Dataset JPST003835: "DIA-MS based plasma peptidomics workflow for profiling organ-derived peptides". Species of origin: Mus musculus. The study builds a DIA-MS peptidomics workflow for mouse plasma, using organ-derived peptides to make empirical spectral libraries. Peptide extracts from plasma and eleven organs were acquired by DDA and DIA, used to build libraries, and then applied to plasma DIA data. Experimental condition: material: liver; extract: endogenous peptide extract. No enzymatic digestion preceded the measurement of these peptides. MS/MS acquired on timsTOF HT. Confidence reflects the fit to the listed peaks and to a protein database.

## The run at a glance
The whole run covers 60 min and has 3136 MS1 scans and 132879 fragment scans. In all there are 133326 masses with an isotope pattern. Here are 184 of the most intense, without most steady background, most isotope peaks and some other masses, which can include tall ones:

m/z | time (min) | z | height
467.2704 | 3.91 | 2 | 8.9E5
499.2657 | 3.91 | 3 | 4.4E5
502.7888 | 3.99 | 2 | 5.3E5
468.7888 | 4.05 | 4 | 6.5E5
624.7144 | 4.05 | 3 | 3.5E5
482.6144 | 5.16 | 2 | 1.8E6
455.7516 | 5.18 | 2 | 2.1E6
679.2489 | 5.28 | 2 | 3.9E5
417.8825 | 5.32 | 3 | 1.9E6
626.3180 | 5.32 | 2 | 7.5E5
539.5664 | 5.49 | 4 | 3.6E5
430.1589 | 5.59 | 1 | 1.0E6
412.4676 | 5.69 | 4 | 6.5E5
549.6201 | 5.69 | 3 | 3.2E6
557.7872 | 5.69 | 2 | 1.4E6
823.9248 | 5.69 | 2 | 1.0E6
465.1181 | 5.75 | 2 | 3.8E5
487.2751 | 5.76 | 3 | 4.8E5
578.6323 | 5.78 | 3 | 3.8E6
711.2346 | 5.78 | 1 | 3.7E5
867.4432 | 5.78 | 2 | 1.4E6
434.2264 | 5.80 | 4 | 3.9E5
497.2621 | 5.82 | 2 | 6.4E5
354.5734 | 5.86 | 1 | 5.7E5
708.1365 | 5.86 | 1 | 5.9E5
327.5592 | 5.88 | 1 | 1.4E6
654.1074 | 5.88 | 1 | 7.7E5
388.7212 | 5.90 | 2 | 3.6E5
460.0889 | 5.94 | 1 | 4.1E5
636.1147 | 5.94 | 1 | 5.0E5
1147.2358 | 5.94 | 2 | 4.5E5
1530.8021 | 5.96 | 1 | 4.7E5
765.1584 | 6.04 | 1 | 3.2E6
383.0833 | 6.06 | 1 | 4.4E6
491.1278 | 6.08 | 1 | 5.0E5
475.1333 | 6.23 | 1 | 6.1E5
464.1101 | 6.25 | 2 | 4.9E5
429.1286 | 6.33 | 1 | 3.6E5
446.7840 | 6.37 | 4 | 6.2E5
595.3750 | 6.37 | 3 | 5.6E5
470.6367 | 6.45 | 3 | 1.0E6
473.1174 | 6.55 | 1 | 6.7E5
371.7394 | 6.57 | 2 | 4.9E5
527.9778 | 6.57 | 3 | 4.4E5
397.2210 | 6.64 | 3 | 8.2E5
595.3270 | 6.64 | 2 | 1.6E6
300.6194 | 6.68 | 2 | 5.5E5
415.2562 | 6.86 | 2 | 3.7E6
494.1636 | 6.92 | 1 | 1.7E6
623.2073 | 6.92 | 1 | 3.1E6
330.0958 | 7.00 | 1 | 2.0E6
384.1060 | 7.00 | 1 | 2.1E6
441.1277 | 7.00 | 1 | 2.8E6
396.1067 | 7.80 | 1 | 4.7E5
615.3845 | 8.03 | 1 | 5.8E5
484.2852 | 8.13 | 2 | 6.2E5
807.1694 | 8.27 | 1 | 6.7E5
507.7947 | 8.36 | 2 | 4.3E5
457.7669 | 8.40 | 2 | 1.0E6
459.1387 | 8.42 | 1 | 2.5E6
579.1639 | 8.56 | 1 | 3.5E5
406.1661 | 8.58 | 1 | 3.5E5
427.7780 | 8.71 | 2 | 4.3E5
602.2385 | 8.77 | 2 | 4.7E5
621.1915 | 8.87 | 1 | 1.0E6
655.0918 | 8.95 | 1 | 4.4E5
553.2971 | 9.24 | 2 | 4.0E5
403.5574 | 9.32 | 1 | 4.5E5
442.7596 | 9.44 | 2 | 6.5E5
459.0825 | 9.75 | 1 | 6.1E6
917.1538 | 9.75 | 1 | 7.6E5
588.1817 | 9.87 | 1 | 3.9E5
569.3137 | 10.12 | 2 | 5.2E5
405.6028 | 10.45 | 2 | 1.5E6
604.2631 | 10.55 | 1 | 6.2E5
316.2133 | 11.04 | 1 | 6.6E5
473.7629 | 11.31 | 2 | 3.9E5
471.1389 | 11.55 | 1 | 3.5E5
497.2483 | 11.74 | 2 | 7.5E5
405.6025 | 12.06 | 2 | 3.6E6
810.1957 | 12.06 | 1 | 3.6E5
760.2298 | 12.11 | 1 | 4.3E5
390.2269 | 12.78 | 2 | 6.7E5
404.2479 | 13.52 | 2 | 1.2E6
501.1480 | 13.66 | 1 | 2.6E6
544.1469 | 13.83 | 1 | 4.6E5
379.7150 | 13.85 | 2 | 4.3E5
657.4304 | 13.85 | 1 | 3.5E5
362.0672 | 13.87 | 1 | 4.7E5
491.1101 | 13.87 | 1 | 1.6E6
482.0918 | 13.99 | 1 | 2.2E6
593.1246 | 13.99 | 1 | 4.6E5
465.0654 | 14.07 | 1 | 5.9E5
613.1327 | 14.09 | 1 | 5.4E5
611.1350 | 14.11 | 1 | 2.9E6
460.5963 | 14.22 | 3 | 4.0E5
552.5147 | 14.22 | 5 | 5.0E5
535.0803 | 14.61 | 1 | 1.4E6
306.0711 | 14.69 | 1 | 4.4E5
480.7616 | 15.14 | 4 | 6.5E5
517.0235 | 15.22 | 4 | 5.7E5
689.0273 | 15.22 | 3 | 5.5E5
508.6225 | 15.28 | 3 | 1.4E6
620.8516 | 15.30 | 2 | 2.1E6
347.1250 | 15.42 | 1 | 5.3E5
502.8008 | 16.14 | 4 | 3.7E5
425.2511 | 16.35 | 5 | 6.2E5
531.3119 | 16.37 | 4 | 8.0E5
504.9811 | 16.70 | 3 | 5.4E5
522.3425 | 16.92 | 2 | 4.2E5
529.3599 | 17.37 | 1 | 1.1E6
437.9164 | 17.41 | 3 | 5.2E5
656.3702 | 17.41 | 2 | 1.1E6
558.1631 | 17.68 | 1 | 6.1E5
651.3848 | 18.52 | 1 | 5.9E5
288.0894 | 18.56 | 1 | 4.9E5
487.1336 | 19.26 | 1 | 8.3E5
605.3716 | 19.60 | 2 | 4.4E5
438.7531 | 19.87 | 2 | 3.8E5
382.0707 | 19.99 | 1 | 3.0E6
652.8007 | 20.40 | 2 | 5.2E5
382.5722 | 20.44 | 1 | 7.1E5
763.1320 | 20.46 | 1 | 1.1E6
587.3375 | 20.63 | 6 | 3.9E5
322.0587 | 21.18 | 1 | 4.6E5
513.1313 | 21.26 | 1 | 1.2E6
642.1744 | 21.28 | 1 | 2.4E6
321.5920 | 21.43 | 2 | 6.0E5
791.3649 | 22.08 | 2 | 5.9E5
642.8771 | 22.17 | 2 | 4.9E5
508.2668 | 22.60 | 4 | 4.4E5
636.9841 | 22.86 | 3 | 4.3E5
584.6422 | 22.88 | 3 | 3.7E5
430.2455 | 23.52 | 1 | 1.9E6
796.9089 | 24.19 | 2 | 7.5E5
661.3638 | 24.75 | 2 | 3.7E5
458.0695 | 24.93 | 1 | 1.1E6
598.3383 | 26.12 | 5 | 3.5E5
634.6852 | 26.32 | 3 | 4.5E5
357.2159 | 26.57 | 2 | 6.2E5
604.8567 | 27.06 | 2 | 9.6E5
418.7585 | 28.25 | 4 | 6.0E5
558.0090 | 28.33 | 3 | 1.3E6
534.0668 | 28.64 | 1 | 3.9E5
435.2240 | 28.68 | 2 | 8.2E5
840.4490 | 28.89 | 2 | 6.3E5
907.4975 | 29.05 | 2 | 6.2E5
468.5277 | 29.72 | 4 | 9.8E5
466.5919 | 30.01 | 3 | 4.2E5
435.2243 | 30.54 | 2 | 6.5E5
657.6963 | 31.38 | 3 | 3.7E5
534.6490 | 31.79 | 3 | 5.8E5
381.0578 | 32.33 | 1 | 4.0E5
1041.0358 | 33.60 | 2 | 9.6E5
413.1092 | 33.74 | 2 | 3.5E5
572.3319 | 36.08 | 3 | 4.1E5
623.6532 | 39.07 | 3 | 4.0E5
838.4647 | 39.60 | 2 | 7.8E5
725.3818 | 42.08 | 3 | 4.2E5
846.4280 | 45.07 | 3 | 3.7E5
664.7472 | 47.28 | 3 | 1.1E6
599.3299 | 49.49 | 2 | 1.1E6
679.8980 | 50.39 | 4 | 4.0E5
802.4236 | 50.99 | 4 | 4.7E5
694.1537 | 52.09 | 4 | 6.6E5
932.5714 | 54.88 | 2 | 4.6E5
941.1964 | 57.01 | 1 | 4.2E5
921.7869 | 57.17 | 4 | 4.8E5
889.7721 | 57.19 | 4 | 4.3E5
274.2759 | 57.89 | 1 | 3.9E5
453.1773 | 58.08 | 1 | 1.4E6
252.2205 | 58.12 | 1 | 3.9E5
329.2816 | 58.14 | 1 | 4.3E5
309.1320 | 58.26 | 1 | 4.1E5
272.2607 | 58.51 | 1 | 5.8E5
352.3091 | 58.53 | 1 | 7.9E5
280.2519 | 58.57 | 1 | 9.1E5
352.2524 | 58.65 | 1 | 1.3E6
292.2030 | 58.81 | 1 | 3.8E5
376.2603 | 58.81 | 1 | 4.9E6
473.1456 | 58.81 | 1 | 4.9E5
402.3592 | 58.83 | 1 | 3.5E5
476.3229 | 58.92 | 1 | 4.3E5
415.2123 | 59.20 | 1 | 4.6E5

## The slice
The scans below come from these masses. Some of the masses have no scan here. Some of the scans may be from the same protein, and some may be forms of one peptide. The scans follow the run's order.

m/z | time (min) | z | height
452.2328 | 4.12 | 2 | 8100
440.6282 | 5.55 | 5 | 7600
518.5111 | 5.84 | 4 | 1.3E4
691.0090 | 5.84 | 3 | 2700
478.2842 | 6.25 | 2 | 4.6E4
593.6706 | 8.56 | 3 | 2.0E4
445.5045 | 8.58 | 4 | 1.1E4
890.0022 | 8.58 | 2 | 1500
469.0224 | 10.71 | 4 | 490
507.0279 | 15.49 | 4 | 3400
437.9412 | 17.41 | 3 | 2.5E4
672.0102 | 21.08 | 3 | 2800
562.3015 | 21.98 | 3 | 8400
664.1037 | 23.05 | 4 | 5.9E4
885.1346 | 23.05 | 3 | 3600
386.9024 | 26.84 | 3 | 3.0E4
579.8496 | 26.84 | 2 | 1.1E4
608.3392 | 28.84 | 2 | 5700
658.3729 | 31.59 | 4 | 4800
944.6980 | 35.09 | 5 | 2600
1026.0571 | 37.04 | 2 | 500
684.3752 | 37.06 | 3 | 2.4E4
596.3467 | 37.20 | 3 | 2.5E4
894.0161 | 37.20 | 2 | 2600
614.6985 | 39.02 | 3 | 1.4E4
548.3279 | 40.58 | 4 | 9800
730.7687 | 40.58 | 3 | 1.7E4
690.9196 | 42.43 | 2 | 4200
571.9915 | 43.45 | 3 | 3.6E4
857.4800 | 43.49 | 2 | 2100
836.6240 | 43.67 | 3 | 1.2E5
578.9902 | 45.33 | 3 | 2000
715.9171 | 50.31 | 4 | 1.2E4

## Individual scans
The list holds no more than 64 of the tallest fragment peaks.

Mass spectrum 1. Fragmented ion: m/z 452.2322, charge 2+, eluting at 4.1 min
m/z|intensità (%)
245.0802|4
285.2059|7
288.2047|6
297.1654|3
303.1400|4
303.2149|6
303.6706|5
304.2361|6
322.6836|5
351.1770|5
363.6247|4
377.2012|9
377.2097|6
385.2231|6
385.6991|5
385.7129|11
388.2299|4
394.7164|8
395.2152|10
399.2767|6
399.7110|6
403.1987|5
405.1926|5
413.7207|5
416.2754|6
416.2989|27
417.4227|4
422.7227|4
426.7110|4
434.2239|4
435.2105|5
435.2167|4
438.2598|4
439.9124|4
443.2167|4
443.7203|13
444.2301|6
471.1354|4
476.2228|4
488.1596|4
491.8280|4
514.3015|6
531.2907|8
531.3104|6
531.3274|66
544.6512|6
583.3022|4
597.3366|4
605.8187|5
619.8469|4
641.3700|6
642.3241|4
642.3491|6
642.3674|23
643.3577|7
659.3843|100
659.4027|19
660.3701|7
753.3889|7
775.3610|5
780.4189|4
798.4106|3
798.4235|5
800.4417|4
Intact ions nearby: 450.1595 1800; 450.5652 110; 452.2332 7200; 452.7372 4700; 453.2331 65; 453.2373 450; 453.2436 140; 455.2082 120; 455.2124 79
Interpretation: DEQDIRK (confidence 0.90)
Annotated peaks: b2 245.0802, y2-18 285.2059, y2 303.2149, internal DIR 385.2231, y6-18^2+ 385.7129, y6^2+ 394.7164, y3-17 399.2767, y3 416.2989, parent-17^2+ 443.7203, b4-17 471.1354, b4 488.1596, y4-17 514.3015, y4 531.3274, y5-18 641.3700, y5-17 642.3491, y5 659.3843

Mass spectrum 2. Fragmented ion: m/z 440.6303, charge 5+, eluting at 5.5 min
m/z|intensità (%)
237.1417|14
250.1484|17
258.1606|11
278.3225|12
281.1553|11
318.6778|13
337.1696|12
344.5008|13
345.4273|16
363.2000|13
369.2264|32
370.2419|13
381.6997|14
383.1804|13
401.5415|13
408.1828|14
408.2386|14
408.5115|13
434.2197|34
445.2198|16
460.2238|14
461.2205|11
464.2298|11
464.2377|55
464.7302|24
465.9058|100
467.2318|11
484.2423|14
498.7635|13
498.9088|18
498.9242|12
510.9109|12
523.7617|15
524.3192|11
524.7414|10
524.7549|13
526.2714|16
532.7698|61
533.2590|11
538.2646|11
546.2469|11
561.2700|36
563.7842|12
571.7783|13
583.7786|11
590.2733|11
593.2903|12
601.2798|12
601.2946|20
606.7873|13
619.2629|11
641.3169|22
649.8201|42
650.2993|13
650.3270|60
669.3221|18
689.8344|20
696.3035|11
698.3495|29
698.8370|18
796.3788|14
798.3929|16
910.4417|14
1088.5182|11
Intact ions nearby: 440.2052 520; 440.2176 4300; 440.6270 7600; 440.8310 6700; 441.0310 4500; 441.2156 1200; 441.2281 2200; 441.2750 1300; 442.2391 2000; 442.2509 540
Interpretation: KEGKYTPPPHHSGREEPRP (confidence 0.90)
Annotated peaks: y3 369.2264, y8^2+ 464.2377, y12^3+ 465.9058, y9-18^2+ 523.7617, y9^2+ 532.7698, y10^2+ 601.2946, y11-17^2+ 641.3169, y11^2+ 649.8201, y11^2+ isotope 650.3270, y12-17^2+ 689.8344, y12^2+ 698.3495, y8-17 910.4417

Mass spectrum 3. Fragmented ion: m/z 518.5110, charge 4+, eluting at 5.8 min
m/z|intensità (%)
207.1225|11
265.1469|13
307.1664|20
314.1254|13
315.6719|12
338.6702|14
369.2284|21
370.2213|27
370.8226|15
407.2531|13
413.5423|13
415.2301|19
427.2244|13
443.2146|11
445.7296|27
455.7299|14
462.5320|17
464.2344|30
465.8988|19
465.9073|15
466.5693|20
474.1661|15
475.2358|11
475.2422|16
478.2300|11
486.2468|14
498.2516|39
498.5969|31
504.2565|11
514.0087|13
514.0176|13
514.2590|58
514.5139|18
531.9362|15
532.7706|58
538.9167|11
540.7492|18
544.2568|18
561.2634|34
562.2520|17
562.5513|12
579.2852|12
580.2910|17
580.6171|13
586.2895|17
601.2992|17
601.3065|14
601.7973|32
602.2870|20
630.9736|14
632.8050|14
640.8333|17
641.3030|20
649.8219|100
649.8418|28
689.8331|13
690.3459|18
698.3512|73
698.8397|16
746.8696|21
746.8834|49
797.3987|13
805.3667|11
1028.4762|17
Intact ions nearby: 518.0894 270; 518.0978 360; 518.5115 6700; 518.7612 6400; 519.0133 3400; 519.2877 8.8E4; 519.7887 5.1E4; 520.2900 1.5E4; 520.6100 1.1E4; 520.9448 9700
Compared with scan 2, the neutral mass is about 128.10 Da lighter. Shared peaks include that scan's y3, y8^2+, y9^2+, y10^2+, y11^2+, y12^2+ and y12^3+.
Interpretation: EGKYTPPPHHSGREEPRP (confidence 0.99)
Annotated peaks: b6^2+ 338.6702, y3 369.2284, y8-17^2+ 455.7299, y8^2+ 464.2344, y12^3+ 465.8988, b4 478.2300, y17^4+ 486.2468, y13^3+ 498.2516, b9^2+ 504.2565, parent-18^4+ 514.0087, parent-17^4+ 514.2590, parent-17^4+ isotope 514.5139, y14^3+ 531.9362, y9^2+ 532.7706, b5-18 561.2634, b5-17 562.2520, b5 579.2852, y15^3+ 586.2895, y10^2+ 601.2992, y11-17^2+ 641.3030, y11^2+ 649.8219, y12-17^2+ 689.8331, y12^2+ 698.3512, y13^2+ 746.8696, y14^2+ 797.3987

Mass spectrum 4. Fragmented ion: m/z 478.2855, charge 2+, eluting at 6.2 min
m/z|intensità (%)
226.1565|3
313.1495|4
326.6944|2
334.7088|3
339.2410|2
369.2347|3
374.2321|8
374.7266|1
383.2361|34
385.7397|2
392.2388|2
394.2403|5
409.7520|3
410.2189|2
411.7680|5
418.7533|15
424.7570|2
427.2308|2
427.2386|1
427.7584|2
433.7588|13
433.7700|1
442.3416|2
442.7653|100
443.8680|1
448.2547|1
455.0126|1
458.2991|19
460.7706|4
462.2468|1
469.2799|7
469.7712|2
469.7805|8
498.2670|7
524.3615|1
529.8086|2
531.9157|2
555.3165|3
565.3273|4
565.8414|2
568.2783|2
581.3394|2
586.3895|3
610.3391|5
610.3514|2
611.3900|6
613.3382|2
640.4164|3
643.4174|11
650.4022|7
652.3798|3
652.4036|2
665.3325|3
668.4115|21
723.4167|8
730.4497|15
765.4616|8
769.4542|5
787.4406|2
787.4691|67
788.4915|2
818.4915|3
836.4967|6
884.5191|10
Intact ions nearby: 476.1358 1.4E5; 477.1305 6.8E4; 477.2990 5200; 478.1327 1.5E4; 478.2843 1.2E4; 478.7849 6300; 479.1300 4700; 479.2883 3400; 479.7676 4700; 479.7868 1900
Interpretation: APGSGKPKLT (confidence 0.99)
Annotated peaks: internal KP 226.1565, b4 313.1495, internal PKL 339.2410, y8^2+ 394.2403, b9-18^2+ 409.7520, b9^2+ 418.7533, internal PGSGK 427.2308, y9-18^2+ 433.7588, y9^2+ 442.7653, y4 458.2991, parent-18^2+ 469.2799, parent-17^2+ 469.7712, parent-18^2+ isotope 469.7805, b6 498.2670, y5 586.3895, y6 643.4174, b8 723.4167, y7 730.4497, y8-18 769.4542, y8 787.4691, b9-18 818.4915, b9 836.4967, y9 884.5191

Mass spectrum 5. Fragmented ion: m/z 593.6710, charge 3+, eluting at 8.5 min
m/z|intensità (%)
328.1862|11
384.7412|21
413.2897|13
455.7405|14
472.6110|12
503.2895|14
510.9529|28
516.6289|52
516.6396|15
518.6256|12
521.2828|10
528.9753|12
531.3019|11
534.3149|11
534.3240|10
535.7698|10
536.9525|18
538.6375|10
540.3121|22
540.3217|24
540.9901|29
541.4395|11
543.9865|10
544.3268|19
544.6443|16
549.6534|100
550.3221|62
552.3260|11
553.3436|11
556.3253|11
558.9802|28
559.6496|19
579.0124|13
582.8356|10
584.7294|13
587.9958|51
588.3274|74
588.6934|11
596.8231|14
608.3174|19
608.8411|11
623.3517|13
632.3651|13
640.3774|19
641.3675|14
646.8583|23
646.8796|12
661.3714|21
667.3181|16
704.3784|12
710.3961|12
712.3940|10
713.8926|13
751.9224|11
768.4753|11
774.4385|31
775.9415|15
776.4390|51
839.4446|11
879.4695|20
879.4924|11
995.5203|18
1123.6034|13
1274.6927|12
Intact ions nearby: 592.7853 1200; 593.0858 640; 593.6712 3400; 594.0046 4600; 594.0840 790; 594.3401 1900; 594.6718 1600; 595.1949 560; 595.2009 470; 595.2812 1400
Interpretation: NIKNVAKTANKDHLVN (confidence 0.90)
Annotated peaks: y3-17 328.1862, b7^2+ 384.7412, y8^2+ 455.7405, b11-18^2+ 582.8356, parent-17^3+ 587.9958, parent-17^3+ isotope 588.3274, y11-18^2+ 596.8231, b6-17 623.3517, b6 640.3774, y12-17^2+ 646.8583, y13^2+ 712.3940, b7 768.4753, b14^2+ 774.4385, y14^2+ 776.4390, y7 839.4446

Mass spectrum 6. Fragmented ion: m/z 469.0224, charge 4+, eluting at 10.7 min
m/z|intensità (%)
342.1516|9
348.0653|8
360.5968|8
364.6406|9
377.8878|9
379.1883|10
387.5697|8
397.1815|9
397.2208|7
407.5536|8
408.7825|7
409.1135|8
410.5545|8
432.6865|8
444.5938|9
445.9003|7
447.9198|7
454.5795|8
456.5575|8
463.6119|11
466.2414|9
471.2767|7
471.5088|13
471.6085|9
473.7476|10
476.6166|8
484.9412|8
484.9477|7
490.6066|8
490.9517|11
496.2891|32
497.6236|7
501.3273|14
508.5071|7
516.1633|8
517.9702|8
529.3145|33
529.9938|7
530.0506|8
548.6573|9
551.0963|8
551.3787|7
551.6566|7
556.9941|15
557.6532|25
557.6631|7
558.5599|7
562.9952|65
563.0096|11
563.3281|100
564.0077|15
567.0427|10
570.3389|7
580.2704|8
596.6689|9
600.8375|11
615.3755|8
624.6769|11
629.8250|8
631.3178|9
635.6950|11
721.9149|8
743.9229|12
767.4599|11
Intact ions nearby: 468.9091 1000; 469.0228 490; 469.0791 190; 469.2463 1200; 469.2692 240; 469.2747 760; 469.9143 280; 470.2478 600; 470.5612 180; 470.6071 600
Interpretation: none found

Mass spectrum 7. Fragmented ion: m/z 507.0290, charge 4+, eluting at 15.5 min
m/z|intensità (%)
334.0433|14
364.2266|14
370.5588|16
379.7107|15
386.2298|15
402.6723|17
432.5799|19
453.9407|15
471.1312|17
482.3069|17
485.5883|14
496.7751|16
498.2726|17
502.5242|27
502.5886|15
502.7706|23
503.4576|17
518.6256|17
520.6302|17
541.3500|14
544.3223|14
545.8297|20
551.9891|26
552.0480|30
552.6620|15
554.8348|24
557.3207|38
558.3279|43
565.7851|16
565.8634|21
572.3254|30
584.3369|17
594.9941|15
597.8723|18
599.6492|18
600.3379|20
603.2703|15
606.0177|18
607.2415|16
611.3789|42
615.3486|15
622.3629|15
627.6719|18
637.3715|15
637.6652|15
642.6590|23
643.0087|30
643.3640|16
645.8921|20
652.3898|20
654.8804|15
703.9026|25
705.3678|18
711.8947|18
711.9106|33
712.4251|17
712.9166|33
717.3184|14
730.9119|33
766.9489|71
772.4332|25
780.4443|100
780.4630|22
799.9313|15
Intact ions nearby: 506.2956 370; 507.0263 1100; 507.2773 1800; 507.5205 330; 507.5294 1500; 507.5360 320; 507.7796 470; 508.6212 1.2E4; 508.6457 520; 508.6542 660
Interpretation: VEVKRPRGVSLSNHHFY (confidence 0.90)
Annotated peaks: y6^2+ 402.6723, parent-18^4+ 502.5242, parent-17^4+ 502.7706, b14^3+ 520.6302, b10-18^2+ 545.8297, b10^2+ 554.8348, y15^3+ 599.6492, y4 603.2703, b11^2+ 611.3789, b16^3+ 615.3486, b12-18^2+ 645.8921, b12^2+ 654.8804, b13^2+ 711.9106, y5 717.3184, b14^2+ 780.4443

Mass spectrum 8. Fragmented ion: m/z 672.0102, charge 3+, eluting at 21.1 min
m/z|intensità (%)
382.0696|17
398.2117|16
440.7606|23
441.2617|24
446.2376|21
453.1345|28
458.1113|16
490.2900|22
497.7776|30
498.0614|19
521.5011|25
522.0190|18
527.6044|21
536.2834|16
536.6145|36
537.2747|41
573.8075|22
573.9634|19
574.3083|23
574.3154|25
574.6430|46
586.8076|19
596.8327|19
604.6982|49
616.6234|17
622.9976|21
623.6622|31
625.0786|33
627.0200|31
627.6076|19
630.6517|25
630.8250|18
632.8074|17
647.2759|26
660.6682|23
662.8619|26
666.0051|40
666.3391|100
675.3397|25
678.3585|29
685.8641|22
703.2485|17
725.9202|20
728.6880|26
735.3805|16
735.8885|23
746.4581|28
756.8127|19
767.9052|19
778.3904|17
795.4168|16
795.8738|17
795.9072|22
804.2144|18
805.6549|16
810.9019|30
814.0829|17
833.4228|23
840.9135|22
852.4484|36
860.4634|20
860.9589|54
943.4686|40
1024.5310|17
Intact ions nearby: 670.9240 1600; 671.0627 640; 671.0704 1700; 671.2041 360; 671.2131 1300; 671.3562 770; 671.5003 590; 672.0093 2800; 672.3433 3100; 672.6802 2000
Interpretation: KTANKDHLVNAYNHLFE (confidence 0.90)
Annotated peaks: b7^2+ 398.2117, b8-17^2+ 446.2376, b11^2+ 596.8327, parent-18^3+ 666.0051, parent-17^3+ 666.3391, b12^2+ 678.3585, b13^2+ 735.3805, b13^2+ isotope 735.8885, b7-17 778.3904, b7 795.4168, b15^2+ 860.4634, y16^2+ 943.4686

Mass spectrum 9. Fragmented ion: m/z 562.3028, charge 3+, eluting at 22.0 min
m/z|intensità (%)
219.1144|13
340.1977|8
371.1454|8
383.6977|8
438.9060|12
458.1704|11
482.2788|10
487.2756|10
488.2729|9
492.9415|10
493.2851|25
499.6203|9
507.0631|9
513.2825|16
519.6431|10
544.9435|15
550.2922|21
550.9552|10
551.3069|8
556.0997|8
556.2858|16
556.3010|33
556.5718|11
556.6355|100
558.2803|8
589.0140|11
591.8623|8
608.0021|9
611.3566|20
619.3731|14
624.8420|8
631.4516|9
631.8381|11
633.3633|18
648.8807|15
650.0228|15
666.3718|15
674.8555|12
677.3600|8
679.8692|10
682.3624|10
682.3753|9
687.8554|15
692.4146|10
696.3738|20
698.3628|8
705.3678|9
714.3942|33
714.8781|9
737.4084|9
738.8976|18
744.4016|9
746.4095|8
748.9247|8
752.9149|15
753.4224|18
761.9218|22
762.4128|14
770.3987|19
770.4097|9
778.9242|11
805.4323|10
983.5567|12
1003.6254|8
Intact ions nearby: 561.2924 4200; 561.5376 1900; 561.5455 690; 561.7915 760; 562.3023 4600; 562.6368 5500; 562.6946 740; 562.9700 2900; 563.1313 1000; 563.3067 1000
Interpretation: EQMNKAYKRLFLSG (confidence 0.99)
Annotated peaks: b3-18 371.1454, parent-18^3+ 556.3010, y10^2+ 591.8623, b10^2+ 631.8381, y11^2+ 648.8807, y6 692.4146, b11-18^2+ 696.3738, b11^2+ 705.3678, y12^2+ 714.3942, b12-18^2+ 752.9149, b12-18^2+ isotope 753.4224, b12^2+ 761.9218, b13^2+ 805.4323, y8 983.5567

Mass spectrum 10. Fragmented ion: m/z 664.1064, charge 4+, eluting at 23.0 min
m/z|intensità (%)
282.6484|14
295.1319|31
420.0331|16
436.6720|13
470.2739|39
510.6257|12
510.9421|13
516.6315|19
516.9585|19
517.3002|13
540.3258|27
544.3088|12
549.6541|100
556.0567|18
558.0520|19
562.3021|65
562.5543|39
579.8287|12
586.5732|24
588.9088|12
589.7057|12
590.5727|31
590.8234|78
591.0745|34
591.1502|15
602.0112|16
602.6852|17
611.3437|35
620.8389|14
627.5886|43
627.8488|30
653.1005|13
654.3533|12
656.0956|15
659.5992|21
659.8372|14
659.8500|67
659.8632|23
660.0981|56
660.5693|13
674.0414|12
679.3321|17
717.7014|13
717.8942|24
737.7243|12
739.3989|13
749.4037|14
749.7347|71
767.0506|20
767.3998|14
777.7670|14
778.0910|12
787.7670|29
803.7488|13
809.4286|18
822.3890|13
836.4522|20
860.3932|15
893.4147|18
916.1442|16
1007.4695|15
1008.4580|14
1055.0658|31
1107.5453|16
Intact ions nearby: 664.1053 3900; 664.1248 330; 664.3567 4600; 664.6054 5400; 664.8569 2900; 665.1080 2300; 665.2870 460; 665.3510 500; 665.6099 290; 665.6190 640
Interpretation: NIKNVAKTANKDHLVNAYNHLFE (confidence 0.90)
Annotated peaks: y2 295.1319, b4 470.2739, b14^3+ 516.6315, b15^3+ 549.6541, b17^3+ 611.3437, parent-18^4+ 659.5992, parent-17^4+ 659.8500, parent-17^4+ isotope 660.0981, b13^2+ 717.8942, b20^3+ 749.4037, y21^3+ 809.4286, y6 822.3890, y7 893.4147, y8 1007.4695, b19^2+ 1055.0658

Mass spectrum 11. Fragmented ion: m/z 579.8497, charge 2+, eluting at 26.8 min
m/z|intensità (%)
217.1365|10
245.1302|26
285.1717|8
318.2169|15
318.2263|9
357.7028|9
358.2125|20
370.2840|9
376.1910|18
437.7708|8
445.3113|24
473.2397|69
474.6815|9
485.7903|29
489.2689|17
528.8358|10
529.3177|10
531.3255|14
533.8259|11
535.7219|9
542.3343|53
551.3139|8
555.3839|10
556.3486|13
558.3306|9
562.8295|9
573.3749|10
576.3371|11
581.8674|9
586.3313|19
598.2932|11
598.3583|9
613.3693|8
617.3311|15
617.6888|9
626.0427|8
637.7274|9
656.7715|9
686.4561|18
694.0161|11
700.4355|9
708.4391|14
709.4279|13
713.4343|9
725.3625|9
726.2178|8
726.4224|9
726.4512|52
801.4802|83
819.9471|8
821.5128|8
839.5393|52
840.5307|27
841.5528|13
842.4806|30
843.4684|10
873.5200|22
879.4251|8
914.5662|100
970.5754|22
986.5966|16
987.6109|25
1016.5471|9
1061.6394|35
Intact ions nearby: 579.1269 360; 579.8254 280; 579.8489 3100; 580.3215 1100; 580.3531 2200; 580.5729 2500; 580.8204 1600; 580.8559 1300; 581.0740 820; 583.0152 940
Interpretation: PFLDIQKKLG (confidence 0.99)
Annotated peaks: a2 217.1365, b2 245.1302, b3 358.2125, internal KKL 370.2840, internal FLD 376.1910, y4 445.3113, b4 473.2397, b8^2+ 485.7903, internal FLDI 489.2689, y9^2+ 531.3255, b9-17^2+ 533.8259, b9^2+ 542.3343, y5-17 556.3486, a5 558.3306, y5 573.3749, b5 586.3313, y6 686.4561, y7 801.4802, b7 842.4806, y8 914.5662, b8 970.5754, y9 1061.6394

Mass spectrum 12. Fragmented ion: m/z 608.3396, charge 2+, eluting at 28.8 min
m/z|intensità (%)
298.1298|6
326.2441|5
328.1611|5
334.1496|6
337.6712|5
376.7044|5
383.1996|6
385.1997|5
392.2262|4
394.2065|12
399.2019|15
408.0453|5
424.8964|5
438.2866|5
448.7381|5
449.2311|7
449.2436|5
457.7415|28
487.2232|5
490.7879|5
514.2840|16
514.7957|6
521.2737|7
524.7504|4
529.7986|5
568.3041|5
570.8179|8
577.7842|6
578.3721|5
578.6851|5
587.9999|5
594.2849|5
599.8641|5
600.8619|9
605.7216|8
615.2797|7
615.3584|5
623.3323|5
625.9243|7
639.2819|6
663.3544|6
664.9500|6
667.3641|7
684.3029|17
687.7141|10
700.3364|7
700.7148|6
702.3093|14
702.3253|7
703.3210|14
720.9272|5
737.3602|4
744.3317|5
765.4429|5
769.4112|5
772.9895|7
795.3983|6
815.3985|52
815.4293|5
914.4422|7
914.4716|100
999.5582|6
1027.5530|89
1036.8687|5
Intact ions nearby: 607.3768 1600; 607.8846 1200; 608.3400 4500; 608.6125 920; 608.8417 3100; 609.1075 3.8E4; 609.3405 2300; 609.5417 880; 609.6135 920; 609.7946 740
Interpretation: SRQDQSIVLLG (confidence 0.95)
Annotated peaks: internal IVL 326.2441, b7-18^2+ 399.2019, b8-18^2+ 448.7381, b8-17^2+ 449.2311, b8-18^2+ isotope 449.2436, b8^2+ 457.7415, b4 487.2232, b9^2+ 514.2840, b10^2+ 570.8179, b5 615.2797, b6-18 684.3029, b6 702.3093, b7 815.3985, b8 914.4716, a9 999.5582, b9 1027.5530

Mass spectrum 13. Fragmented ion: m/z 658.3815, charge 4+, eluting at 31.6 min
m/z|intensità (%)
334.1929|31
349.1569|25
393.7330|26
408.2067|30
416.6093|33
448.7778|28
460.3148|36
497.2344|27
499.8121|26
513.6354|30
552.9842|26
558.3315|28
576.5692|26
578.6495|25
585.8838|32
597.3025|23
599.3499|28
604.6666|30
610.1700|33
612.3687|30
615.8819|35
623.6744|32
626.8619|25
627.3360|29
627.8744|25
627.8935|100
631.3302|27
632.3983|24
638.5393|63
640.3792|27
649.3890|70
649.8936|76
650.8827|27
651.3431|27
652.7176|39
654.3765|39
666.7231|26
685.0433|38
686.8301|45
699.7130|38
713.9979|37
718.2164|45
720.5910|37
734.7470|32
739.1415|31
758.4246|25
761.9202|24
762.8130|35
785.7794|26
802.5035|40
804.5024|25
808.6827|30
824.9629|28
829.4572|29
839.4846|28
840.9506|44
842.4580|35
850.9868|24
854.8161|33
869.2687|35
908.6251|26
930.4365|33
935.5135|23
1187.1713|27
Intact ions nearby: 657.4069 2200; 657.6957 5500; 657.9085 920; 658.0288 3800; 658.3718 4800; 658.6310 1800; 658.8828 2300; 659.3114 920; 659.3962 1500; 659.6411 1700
Interpretation: GVREIIREQGLKGTYQGLTATVLK (confidence 0.60)
Annotated peaks: y4 460.3148, y6 632.3983, y8 802.5035, y16^2+ 839.4846, b15-17^2+ 842.4580, b15^2+ 850.9868

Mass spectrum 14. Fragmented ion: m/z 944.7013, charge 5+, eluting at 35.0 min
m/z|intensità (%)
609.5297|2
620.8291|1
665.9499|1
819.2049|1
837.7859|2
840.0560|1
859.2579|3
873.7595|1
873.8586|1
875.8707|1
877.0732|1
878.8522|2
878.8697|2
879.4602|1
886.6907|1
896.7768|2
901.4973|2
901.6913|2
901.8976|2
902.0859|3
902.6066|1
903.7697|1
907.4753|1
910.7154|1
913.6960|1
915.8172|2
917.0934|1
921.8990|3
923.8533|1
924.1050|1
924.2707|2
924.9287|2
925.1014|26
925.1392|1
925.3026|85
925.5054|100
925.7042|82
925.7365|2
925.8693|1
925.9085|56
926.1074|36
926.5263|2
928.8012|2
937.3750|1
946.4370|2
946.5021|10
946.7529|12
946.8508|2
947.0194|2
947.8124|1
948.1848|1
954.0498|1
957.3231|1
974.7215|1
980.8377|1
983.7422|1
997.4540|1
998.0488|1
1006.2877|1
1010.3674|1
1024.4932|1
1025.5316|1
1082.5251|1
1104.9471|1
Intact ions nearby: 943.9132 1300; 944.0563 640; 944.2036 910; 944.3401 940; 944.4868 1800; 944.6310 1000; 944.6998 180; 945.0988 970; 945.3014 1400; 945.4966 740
Interpretation: none found

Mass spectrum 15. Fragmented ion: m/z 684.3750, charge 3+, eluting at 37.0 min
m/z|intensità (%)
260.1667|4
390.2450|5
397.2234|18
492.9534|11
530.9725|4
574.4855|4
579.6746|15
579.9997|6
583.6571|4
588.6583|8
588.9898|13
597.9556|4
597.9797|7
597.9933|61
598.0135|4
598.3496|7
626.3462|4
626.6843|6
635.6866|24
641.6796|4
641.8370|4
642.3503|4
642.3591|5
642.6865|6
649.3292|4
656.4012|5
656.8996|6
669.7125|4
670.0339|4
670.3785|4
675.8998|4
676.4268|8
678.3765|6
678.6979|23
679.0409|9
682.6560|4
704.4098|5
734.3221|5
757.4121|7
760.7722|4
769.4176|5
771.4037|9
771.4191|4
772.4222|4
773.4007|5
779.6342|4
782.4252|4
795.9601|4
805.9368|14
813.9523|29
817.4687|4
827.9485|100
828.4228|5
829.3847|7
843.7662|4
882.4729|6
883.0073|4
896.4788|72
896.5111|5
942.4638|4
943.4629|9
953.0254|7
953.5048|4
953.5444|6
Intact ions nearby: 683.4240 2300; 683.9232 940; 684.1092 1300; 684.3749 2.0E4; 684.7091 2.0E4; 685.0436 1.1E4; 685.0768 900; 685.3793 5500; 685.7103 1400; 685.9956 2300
Interpretation: [Acetyl]-GTDSRAAGALLARASTLHLQ (confidence 0.90)
Annotated peaks: y3 397.2234, b13^2+ 641.8370, y13^2+ 675.8998, parent-18^3+ 678.3765, parent-17^3+ 678.6979, y7 769.4176, b16^2+ 771.4037, b17^2+ 827.9485, b9 829.3847, b18^2+ 896.4788, b10 942.4638, b19^2+ 953.0254

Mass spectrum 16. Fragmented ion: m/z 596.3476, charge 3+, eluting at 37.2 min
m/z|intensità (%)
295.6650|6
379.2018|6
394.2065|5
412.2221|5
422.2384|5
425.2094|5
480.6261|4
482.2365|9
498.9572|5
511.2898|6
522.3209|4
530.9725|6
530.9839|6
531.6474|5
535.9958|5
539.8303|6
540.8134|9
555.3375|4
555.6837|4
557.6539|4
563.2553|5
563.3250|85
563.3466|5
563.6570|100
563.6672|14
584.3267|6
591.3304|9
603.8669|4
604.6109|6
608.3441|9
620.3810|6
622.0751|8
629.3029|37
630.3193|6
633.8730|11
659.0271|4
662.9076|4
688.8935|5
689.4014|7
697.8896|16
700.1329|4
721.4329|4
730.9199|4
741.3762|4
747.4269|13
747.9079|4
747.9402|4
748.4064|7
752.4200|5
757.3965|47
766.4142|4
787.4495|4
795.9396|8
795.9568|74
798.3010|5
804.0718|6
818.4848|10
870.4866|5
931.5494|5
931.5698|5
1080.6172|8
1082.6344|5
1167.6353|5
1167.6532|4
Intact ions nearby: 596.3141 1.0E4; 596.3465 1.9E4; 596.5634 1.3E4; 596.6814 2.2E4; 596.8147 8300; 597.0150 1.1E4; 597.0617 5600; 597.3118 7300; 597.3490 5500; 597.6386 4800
Interpretation: VPPVQVSPLIKFGRYS (confidence 0.99)
Annotated peaks: y6^2+ 379.2018, internal QVSP 412.2221, internal PPVQ 422.2384, y3 425.2094, y4 482.2365, internal PVQVS 511.2898, y14^3+ 530.9725, y9^2+ 540.8134, y15^3+ 563.3250, y15^3+ isotope 563.6570, y10^2+ 584.3267, internal PPVQVS 608.3441, b6 620.3810, y5 629.3029, y11^2+ 633.8730, y12-18^2+ 688.8935, b7-18 689.4014, y12^2+ 697.8896, y13^2+ 747.4269, y6 757.3965, b8-17 787.4495, y14^2+ 795.9568, y7 870.4866, y9 1080.6172, y10 1167.6532

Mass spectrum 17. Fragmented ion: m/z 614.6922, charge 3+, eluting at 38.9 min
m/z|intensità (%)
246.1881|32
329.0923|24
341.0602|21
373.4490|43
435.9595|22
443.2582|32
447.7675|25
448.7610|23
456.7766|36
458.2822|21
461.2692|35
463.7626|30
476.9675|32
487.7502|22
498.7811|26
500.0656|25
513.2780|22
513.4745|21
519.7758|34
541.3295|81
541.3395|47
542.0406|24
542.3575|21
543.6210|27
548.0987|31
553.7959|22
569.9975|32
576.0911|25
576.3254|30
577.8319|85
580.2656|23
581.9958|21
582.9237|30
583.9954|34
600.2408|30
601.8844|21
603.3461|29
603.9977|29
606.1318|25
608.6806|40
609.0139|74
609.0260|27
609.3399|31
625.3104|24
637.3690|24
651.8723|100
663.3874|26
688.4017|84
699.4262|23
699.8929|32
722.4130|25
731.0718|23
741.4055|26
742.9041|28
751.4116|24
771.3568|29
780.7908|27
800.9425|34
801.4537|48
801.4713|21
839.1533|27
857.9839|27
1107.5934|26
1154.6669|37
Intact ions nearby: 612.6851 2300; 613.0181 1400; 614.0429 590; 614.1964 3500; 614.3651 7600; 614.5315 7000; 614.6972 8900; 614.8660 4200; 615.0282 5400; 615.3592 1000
Interpretation: KIGKLEGWELFPTPKV (confidence 0.90)
Annotated peaks: b8-18^2+ 447.7675, b8^2+ 456.7766, y5 541.3295, b10^2+ 577.8319, parent-18^3+ 608.6806, parent-17^3+ 609.0139, y6 688.4017, b12^2+ 699.8929, b13-18^2+ 741.4055, y14^2+ 800.9425, y7 801.4713, b10 1154.6669

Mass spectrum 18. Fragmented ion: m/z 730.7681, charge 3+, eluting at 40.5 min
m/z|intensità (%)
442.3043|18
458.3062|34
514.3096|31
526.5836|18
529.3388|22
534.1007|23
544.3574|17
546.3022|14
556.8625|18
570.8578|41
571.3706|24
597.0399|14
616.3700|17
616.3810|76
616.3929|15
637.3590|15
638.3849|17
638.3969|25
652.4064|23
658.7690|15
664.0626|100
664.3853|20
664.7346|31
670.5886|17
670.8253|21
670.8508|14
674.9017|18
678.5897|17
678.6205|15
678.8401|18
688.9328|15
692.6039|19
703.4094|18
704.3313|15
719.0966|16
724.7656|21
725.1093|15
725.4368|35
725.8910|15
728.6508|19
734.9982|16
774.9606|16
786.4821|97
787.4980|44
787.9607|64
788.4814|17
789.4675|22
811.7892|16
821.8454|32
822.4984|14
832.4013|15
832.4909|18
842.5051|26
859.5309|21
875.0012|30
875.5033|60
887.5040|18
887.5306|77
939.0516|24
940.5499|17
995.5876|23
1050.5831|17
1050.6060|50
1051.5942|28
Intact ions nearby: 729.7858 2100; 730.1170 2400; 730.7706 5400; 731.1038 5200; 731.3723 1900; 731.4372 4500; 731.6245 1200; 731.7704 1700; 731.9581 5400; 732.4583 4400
Interpretation: SILKTEGLKGIYTGLSAGLLR (confidence 0.99)
Annotated peaks: b4 442.3043, y4 458.3062, b10^2+ 514.3096, y5 529.3388, b11^2+ 570.8578, y6 616.3810, y19^3+ 664.0626, y13^2+ 674.9017, parent-18^3+ 724.7656, y8 786.4821, b15^2+ 787.9607, b8 842.5051, y17^2+ 875.0012, y17^2+ isotope 875.5033, y9 887.5306, y18^2+ 939.0516, y19^2+ 995.5876, y10 1050.5831

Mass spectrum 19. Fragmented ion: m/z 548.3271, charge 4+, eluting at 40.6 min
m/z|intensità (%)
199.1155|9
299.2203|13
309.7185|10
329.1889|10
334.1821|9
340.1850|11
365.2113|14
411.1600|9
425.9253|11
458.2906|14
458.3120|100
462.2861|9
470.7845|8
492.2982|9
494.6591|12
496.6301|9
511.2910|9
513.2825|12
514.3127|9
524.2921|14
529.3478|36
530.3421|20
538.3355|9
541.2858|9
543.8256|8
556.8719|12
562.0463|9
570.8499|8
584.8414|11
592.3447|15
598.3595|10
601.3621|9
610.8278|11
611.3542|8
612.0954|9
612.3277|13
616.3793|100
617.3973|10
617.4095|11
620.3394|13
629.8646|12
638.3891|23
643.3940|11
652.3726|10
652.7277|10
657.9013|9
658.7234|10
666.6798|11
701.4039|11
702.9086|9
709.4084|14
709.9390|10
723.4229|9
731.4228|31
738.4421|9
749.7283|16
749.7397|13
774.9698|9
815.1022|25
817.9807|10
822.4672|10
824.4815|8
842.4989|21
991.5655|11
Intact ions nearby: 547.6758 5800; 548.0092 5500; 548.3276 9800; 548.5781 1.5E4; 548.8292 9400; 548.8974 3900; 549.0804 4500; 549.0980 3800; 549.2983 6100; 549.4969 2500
The same neutral mass as scan 18, at another charge and at about the same time. The peaks in common include that scan's b8, b10^2+, b11^2+, y4, y5 and y6.
Interpretation: SILKTEGLKGIYTGLSAGLLR (confidence 0.99)
Annotated peaks: b7^2+ 365.2113, y4 458.3120, b10^2+ 514.3127, y5 529.3478, parent-18^4+ 543.8256, b11^2+ 570.8499, y6-18 598.3595, y6 616.3793, b13^2+ 702.9086, b14^2+ 731.4228, b16-18^2+ 822.4672, y16^2+ 824.4815, b8 842.4989

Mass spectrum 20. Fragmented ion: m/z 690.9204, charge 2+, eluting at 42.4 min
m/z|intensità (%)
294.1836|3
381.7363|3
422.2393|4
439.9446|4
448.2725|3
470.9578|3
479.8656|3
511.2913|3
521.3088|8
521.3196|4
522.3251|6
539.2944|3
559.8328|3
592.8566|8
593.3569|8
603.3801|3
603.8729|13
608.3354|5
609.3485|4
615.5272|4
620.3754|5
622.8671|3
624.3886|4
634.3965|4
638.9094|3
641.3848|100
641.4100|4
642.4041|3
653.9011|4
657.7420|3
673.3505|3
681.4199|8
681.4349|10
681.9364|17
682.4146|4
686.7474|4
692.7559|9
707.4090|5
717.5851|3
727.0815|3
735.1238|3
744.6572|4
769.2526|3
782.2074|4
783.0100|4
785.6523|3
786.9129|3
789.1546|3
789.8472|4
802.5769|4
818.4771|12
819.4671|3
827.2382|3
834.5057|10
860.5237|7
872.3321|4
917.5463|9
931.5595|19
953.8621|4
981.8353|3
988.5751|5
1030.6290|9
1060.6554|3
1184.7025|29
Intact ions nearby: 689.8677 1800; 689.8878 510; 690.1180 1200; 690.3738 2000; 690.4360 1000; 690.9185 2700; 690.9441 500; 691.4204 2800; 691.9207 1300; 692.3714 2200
Interpretation: VPPVQVSPLIKFG (confidence 0.99)
Annotated peaks: b3 294.1836, internal PPVQ 422.2393, internal PVQVS 511.2913, b5 521.3088, y11^2+ 592.8566, y11^2+ isotope 593.3569, b6 620.3754, y12^2+ 641.3848, b7 707.4090, y8 860.5237, b9 917.5463, y9 988.5751, b10 1030.6290, y11 1184.7025

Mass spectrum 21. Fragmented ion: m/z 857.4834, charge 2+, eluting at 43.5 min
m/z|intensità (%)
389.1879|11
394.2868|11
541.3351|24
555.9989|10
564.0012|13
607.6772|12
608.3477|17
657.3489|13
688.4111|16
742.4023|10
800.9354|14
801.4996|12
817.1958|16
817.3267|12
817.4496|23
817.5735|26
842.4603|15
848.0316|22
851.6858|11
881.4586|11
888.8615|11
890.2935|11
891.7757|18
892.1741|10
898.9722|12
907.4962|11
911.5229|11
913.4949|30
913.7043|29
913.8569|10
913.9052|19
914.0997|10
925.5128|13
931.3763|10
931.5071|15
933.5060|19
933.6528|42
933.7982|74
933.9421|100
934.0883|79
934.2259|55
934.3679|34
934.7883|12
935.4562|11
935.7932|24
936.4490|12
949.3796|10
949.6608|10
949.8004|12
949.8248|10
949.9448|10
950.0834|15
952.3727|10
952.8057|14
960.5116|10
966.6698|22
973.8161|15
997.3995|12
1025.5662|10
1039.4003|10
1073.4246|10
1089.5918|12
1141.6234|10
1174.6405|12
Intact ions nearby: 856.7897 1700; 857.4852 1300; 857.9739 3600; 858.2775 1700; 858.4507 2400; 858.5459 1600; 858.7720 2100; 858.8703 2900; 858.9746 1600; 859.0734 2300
Interpretation: IGKLEGWELFPTPKV (confidence 0.90)
Annotated peaks: b4-18 394.2868, b5 541.3351, y6 688.4111, y14^2+ 800.9354, y7 801.4996, b8 913.4949

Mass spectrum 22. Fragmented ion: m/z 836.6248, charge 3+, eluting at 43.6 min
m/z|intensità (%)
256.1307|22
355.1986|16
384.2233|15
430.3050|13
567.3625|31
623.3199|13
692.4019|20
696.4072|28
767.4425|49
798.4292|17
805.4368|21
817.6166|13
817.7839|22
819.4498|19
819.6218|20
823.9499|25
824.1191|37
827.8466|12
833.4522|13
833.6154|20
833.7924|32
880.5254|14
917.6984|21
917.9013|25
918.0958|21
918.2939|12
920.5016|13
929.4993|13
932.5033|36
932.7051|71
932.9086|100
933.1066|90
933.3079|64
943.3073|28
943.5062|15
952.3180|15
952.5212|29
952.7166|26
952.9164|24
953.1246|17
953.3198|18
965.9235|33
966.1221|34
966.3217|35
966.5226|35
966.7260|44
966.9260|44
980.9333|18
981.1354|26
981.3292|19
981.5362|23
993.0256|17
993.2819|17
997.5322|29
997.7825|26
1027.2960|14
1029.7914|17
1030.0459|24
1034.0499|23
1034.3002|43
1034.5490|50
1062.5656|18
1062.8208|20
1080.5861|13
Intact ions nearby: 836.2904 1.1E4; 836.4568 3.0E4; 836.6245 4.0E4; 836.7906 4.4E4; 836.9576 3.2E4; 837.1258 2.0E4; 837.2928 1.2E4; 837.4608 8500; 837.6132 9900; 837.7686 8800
Interpretation: no reliable match

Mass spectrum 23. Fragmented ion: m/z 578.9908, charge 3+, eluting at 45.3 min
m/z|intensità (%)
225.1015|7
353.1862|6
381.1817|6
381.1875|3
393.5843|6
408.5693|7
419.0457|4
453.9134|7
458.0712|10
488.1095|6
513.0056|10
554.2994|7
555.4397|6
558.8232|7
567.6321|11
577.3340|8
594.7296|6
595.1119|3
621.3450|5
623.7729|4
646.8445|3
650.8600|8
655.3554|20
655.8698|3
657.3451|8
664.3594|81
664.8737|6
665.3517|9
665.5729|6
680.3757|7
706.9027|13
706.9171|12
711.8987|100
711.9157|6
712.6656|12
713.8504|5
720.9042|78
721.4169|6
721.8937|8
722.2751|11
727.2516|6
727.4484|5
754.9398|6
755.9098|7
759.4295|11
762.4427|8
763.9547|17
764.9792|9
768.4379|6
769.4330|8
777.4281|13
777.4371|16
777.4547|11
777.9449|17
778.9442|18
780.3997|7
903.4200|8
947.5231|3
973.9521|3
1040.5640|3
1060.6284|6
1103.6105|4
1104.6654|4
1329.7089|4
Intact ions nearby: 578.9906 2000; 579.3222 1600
Interpretation: SHGVLGLYRGLSSLLY (confidence 0.99)
Annotated peaks: b2 225.1015, b4 381.1875, b11^2+ 577.3340, y11^2+ 621.3450, b13-18^2+ 655.3554, b13^2+ 664.3594, b14-18^2+ 711.8987, b14^2+ 720.9042, b15-18^2+ 768.4379, b15^2+ 777.4371, b15^2+ isotope 777.9449, b10 1040.5640

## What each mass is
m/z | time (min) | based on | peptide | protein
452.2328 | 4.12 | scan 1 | DEQDIRK | -
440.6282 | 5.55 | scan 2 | KEGKYTPPPHHSGREEPRP | Ndufs5
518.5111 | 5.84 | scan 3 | EGKYTPPPHHSGREEPRP | Ndufs5
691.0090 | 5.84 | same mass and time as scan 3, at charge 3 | EGKYTPPPHHSGREEPRP | Ndufs5
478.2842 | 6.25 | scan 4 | APGSGKPKLT | Slc25a1
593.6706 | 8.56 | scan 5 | NIKNVAKTANKDHLVN | Fkbp3
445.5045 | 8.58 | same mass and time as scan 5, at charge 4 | NIKNVAKTANKDHLVN | Fkbp3
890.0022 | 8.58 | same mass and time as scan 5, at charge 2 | NIKNVAKTANKDHLVN | Fkbp3
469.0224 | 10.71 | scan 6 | not assigned | -
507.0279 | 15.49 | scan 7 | VEVKRPRGVSLSNHHFY | Prkcsh
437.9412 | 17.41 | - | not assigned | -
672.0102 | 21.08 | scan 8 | KTANKDHLVNAYNHLFE | Fkbp3
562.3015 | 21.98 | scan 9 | EQMNKAYKRLFLSG | Slc25a11
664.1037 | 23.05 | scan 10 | NIKNVAKTANKDHLVNAYNHLFE | Fkbp3
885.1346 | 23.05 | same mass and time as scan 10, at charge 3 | NIKNVAKTANKDHLVNAYNHLFE | Fkbp3
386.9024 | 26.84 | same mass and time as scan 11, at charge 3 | PFLDIQKKLG | Ndufs5
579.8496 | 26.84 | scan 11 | PFLDIQKKLG | Ndufs5
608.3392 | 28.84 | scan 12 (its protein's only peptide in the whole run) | SRQDQSIVLLG | Myo18a (rests on one peptide)
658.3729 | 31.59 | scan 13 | GVREIIREQGLKGTYQGLTATVLK (uncertain) | Slc25a1, if the peptide is right
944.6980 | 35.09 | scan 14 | not assigned | -
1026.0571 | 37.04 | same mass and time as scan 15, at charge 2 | [Acetyl]-GTDSRAAGALLARASTLHLQ | Gclm
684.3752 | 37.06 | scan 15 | [Acetyl]-GTDSRAAGALLARASTLHLQ | Gclm
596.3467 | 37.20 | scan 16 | VPPVQVSPLIKFGRYS | Atp5me
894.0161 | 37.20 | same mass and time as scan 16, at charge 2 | VPPVQVSPLIKFGRYS | Atp5me
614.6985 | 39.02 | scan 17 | KIGKLEGWELFPTPKV | Ndufa11
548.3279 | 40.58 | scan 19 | SILKTEGLKGIYTGLSAGLLR | Slc25a11
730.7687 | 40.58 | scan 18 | SILKTEGLKGIYTGLSAGLLR | Slc25a11
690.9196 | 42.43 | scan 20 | VPPVQVSPLIKFG | Atp5me
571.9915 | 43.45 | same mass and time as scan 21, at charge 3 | IGKLEGWELFPTPKV | Ndufa11
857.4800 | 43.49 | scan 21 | IGKLEGWELFPTPKV | Ndufa11
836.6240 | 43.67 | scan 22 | not assigned | -
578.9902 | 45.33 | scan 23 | SHGVLGLYRGLSSLLY | Slc25a1
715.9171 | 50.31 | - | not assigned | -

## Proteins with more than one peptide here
- Scans 2, 3 and 11: 3 peptides of NADH dehydrogenase [ubiquinone] iron-sulfur protein 5 (Ndufs5, Q99LY9). These scans cover residues 2-11 and 88-106 of its 106 residues.
- Scans 4 and 23: 2 peptides of Tricarboxylate transport protein, mitochondrial (Slc25a1, Q8JZU2). These scans cover residues 14-23 and 77-92 of its 311 residues. Scan 13 may belong here too.
- Scans 5, 8 and 10: 3 peptides of Peptidyl-prolyl cis-trans isomerase FKBP3 (Fkbp3, Q62446). These scans cover residues 46-68 of its 224 residues.
- Scans 9, 18 and 19: 2 peptides of Mitochondrial 2-oxoglutarate/malate carrier protein (Slc25a11, Q9CR62). These scans cover residues 70-90 and 301-314 of its 314 residues.
- Scans 16 and 20: 2 peptides of ATP synthase F(0) complex subunit e, mitochondrial (Atp5me, Q06185). These scans cover residues 2-17 of its 71 residues.
- Scans 17 and 21: 2 peptides of NADH dehydrogenase [ubiquinone] 1 alpha subcomplex subunit 11 (Ndufa11, Q9D8B4). These scans cover residues 126-141 of its 141 residues.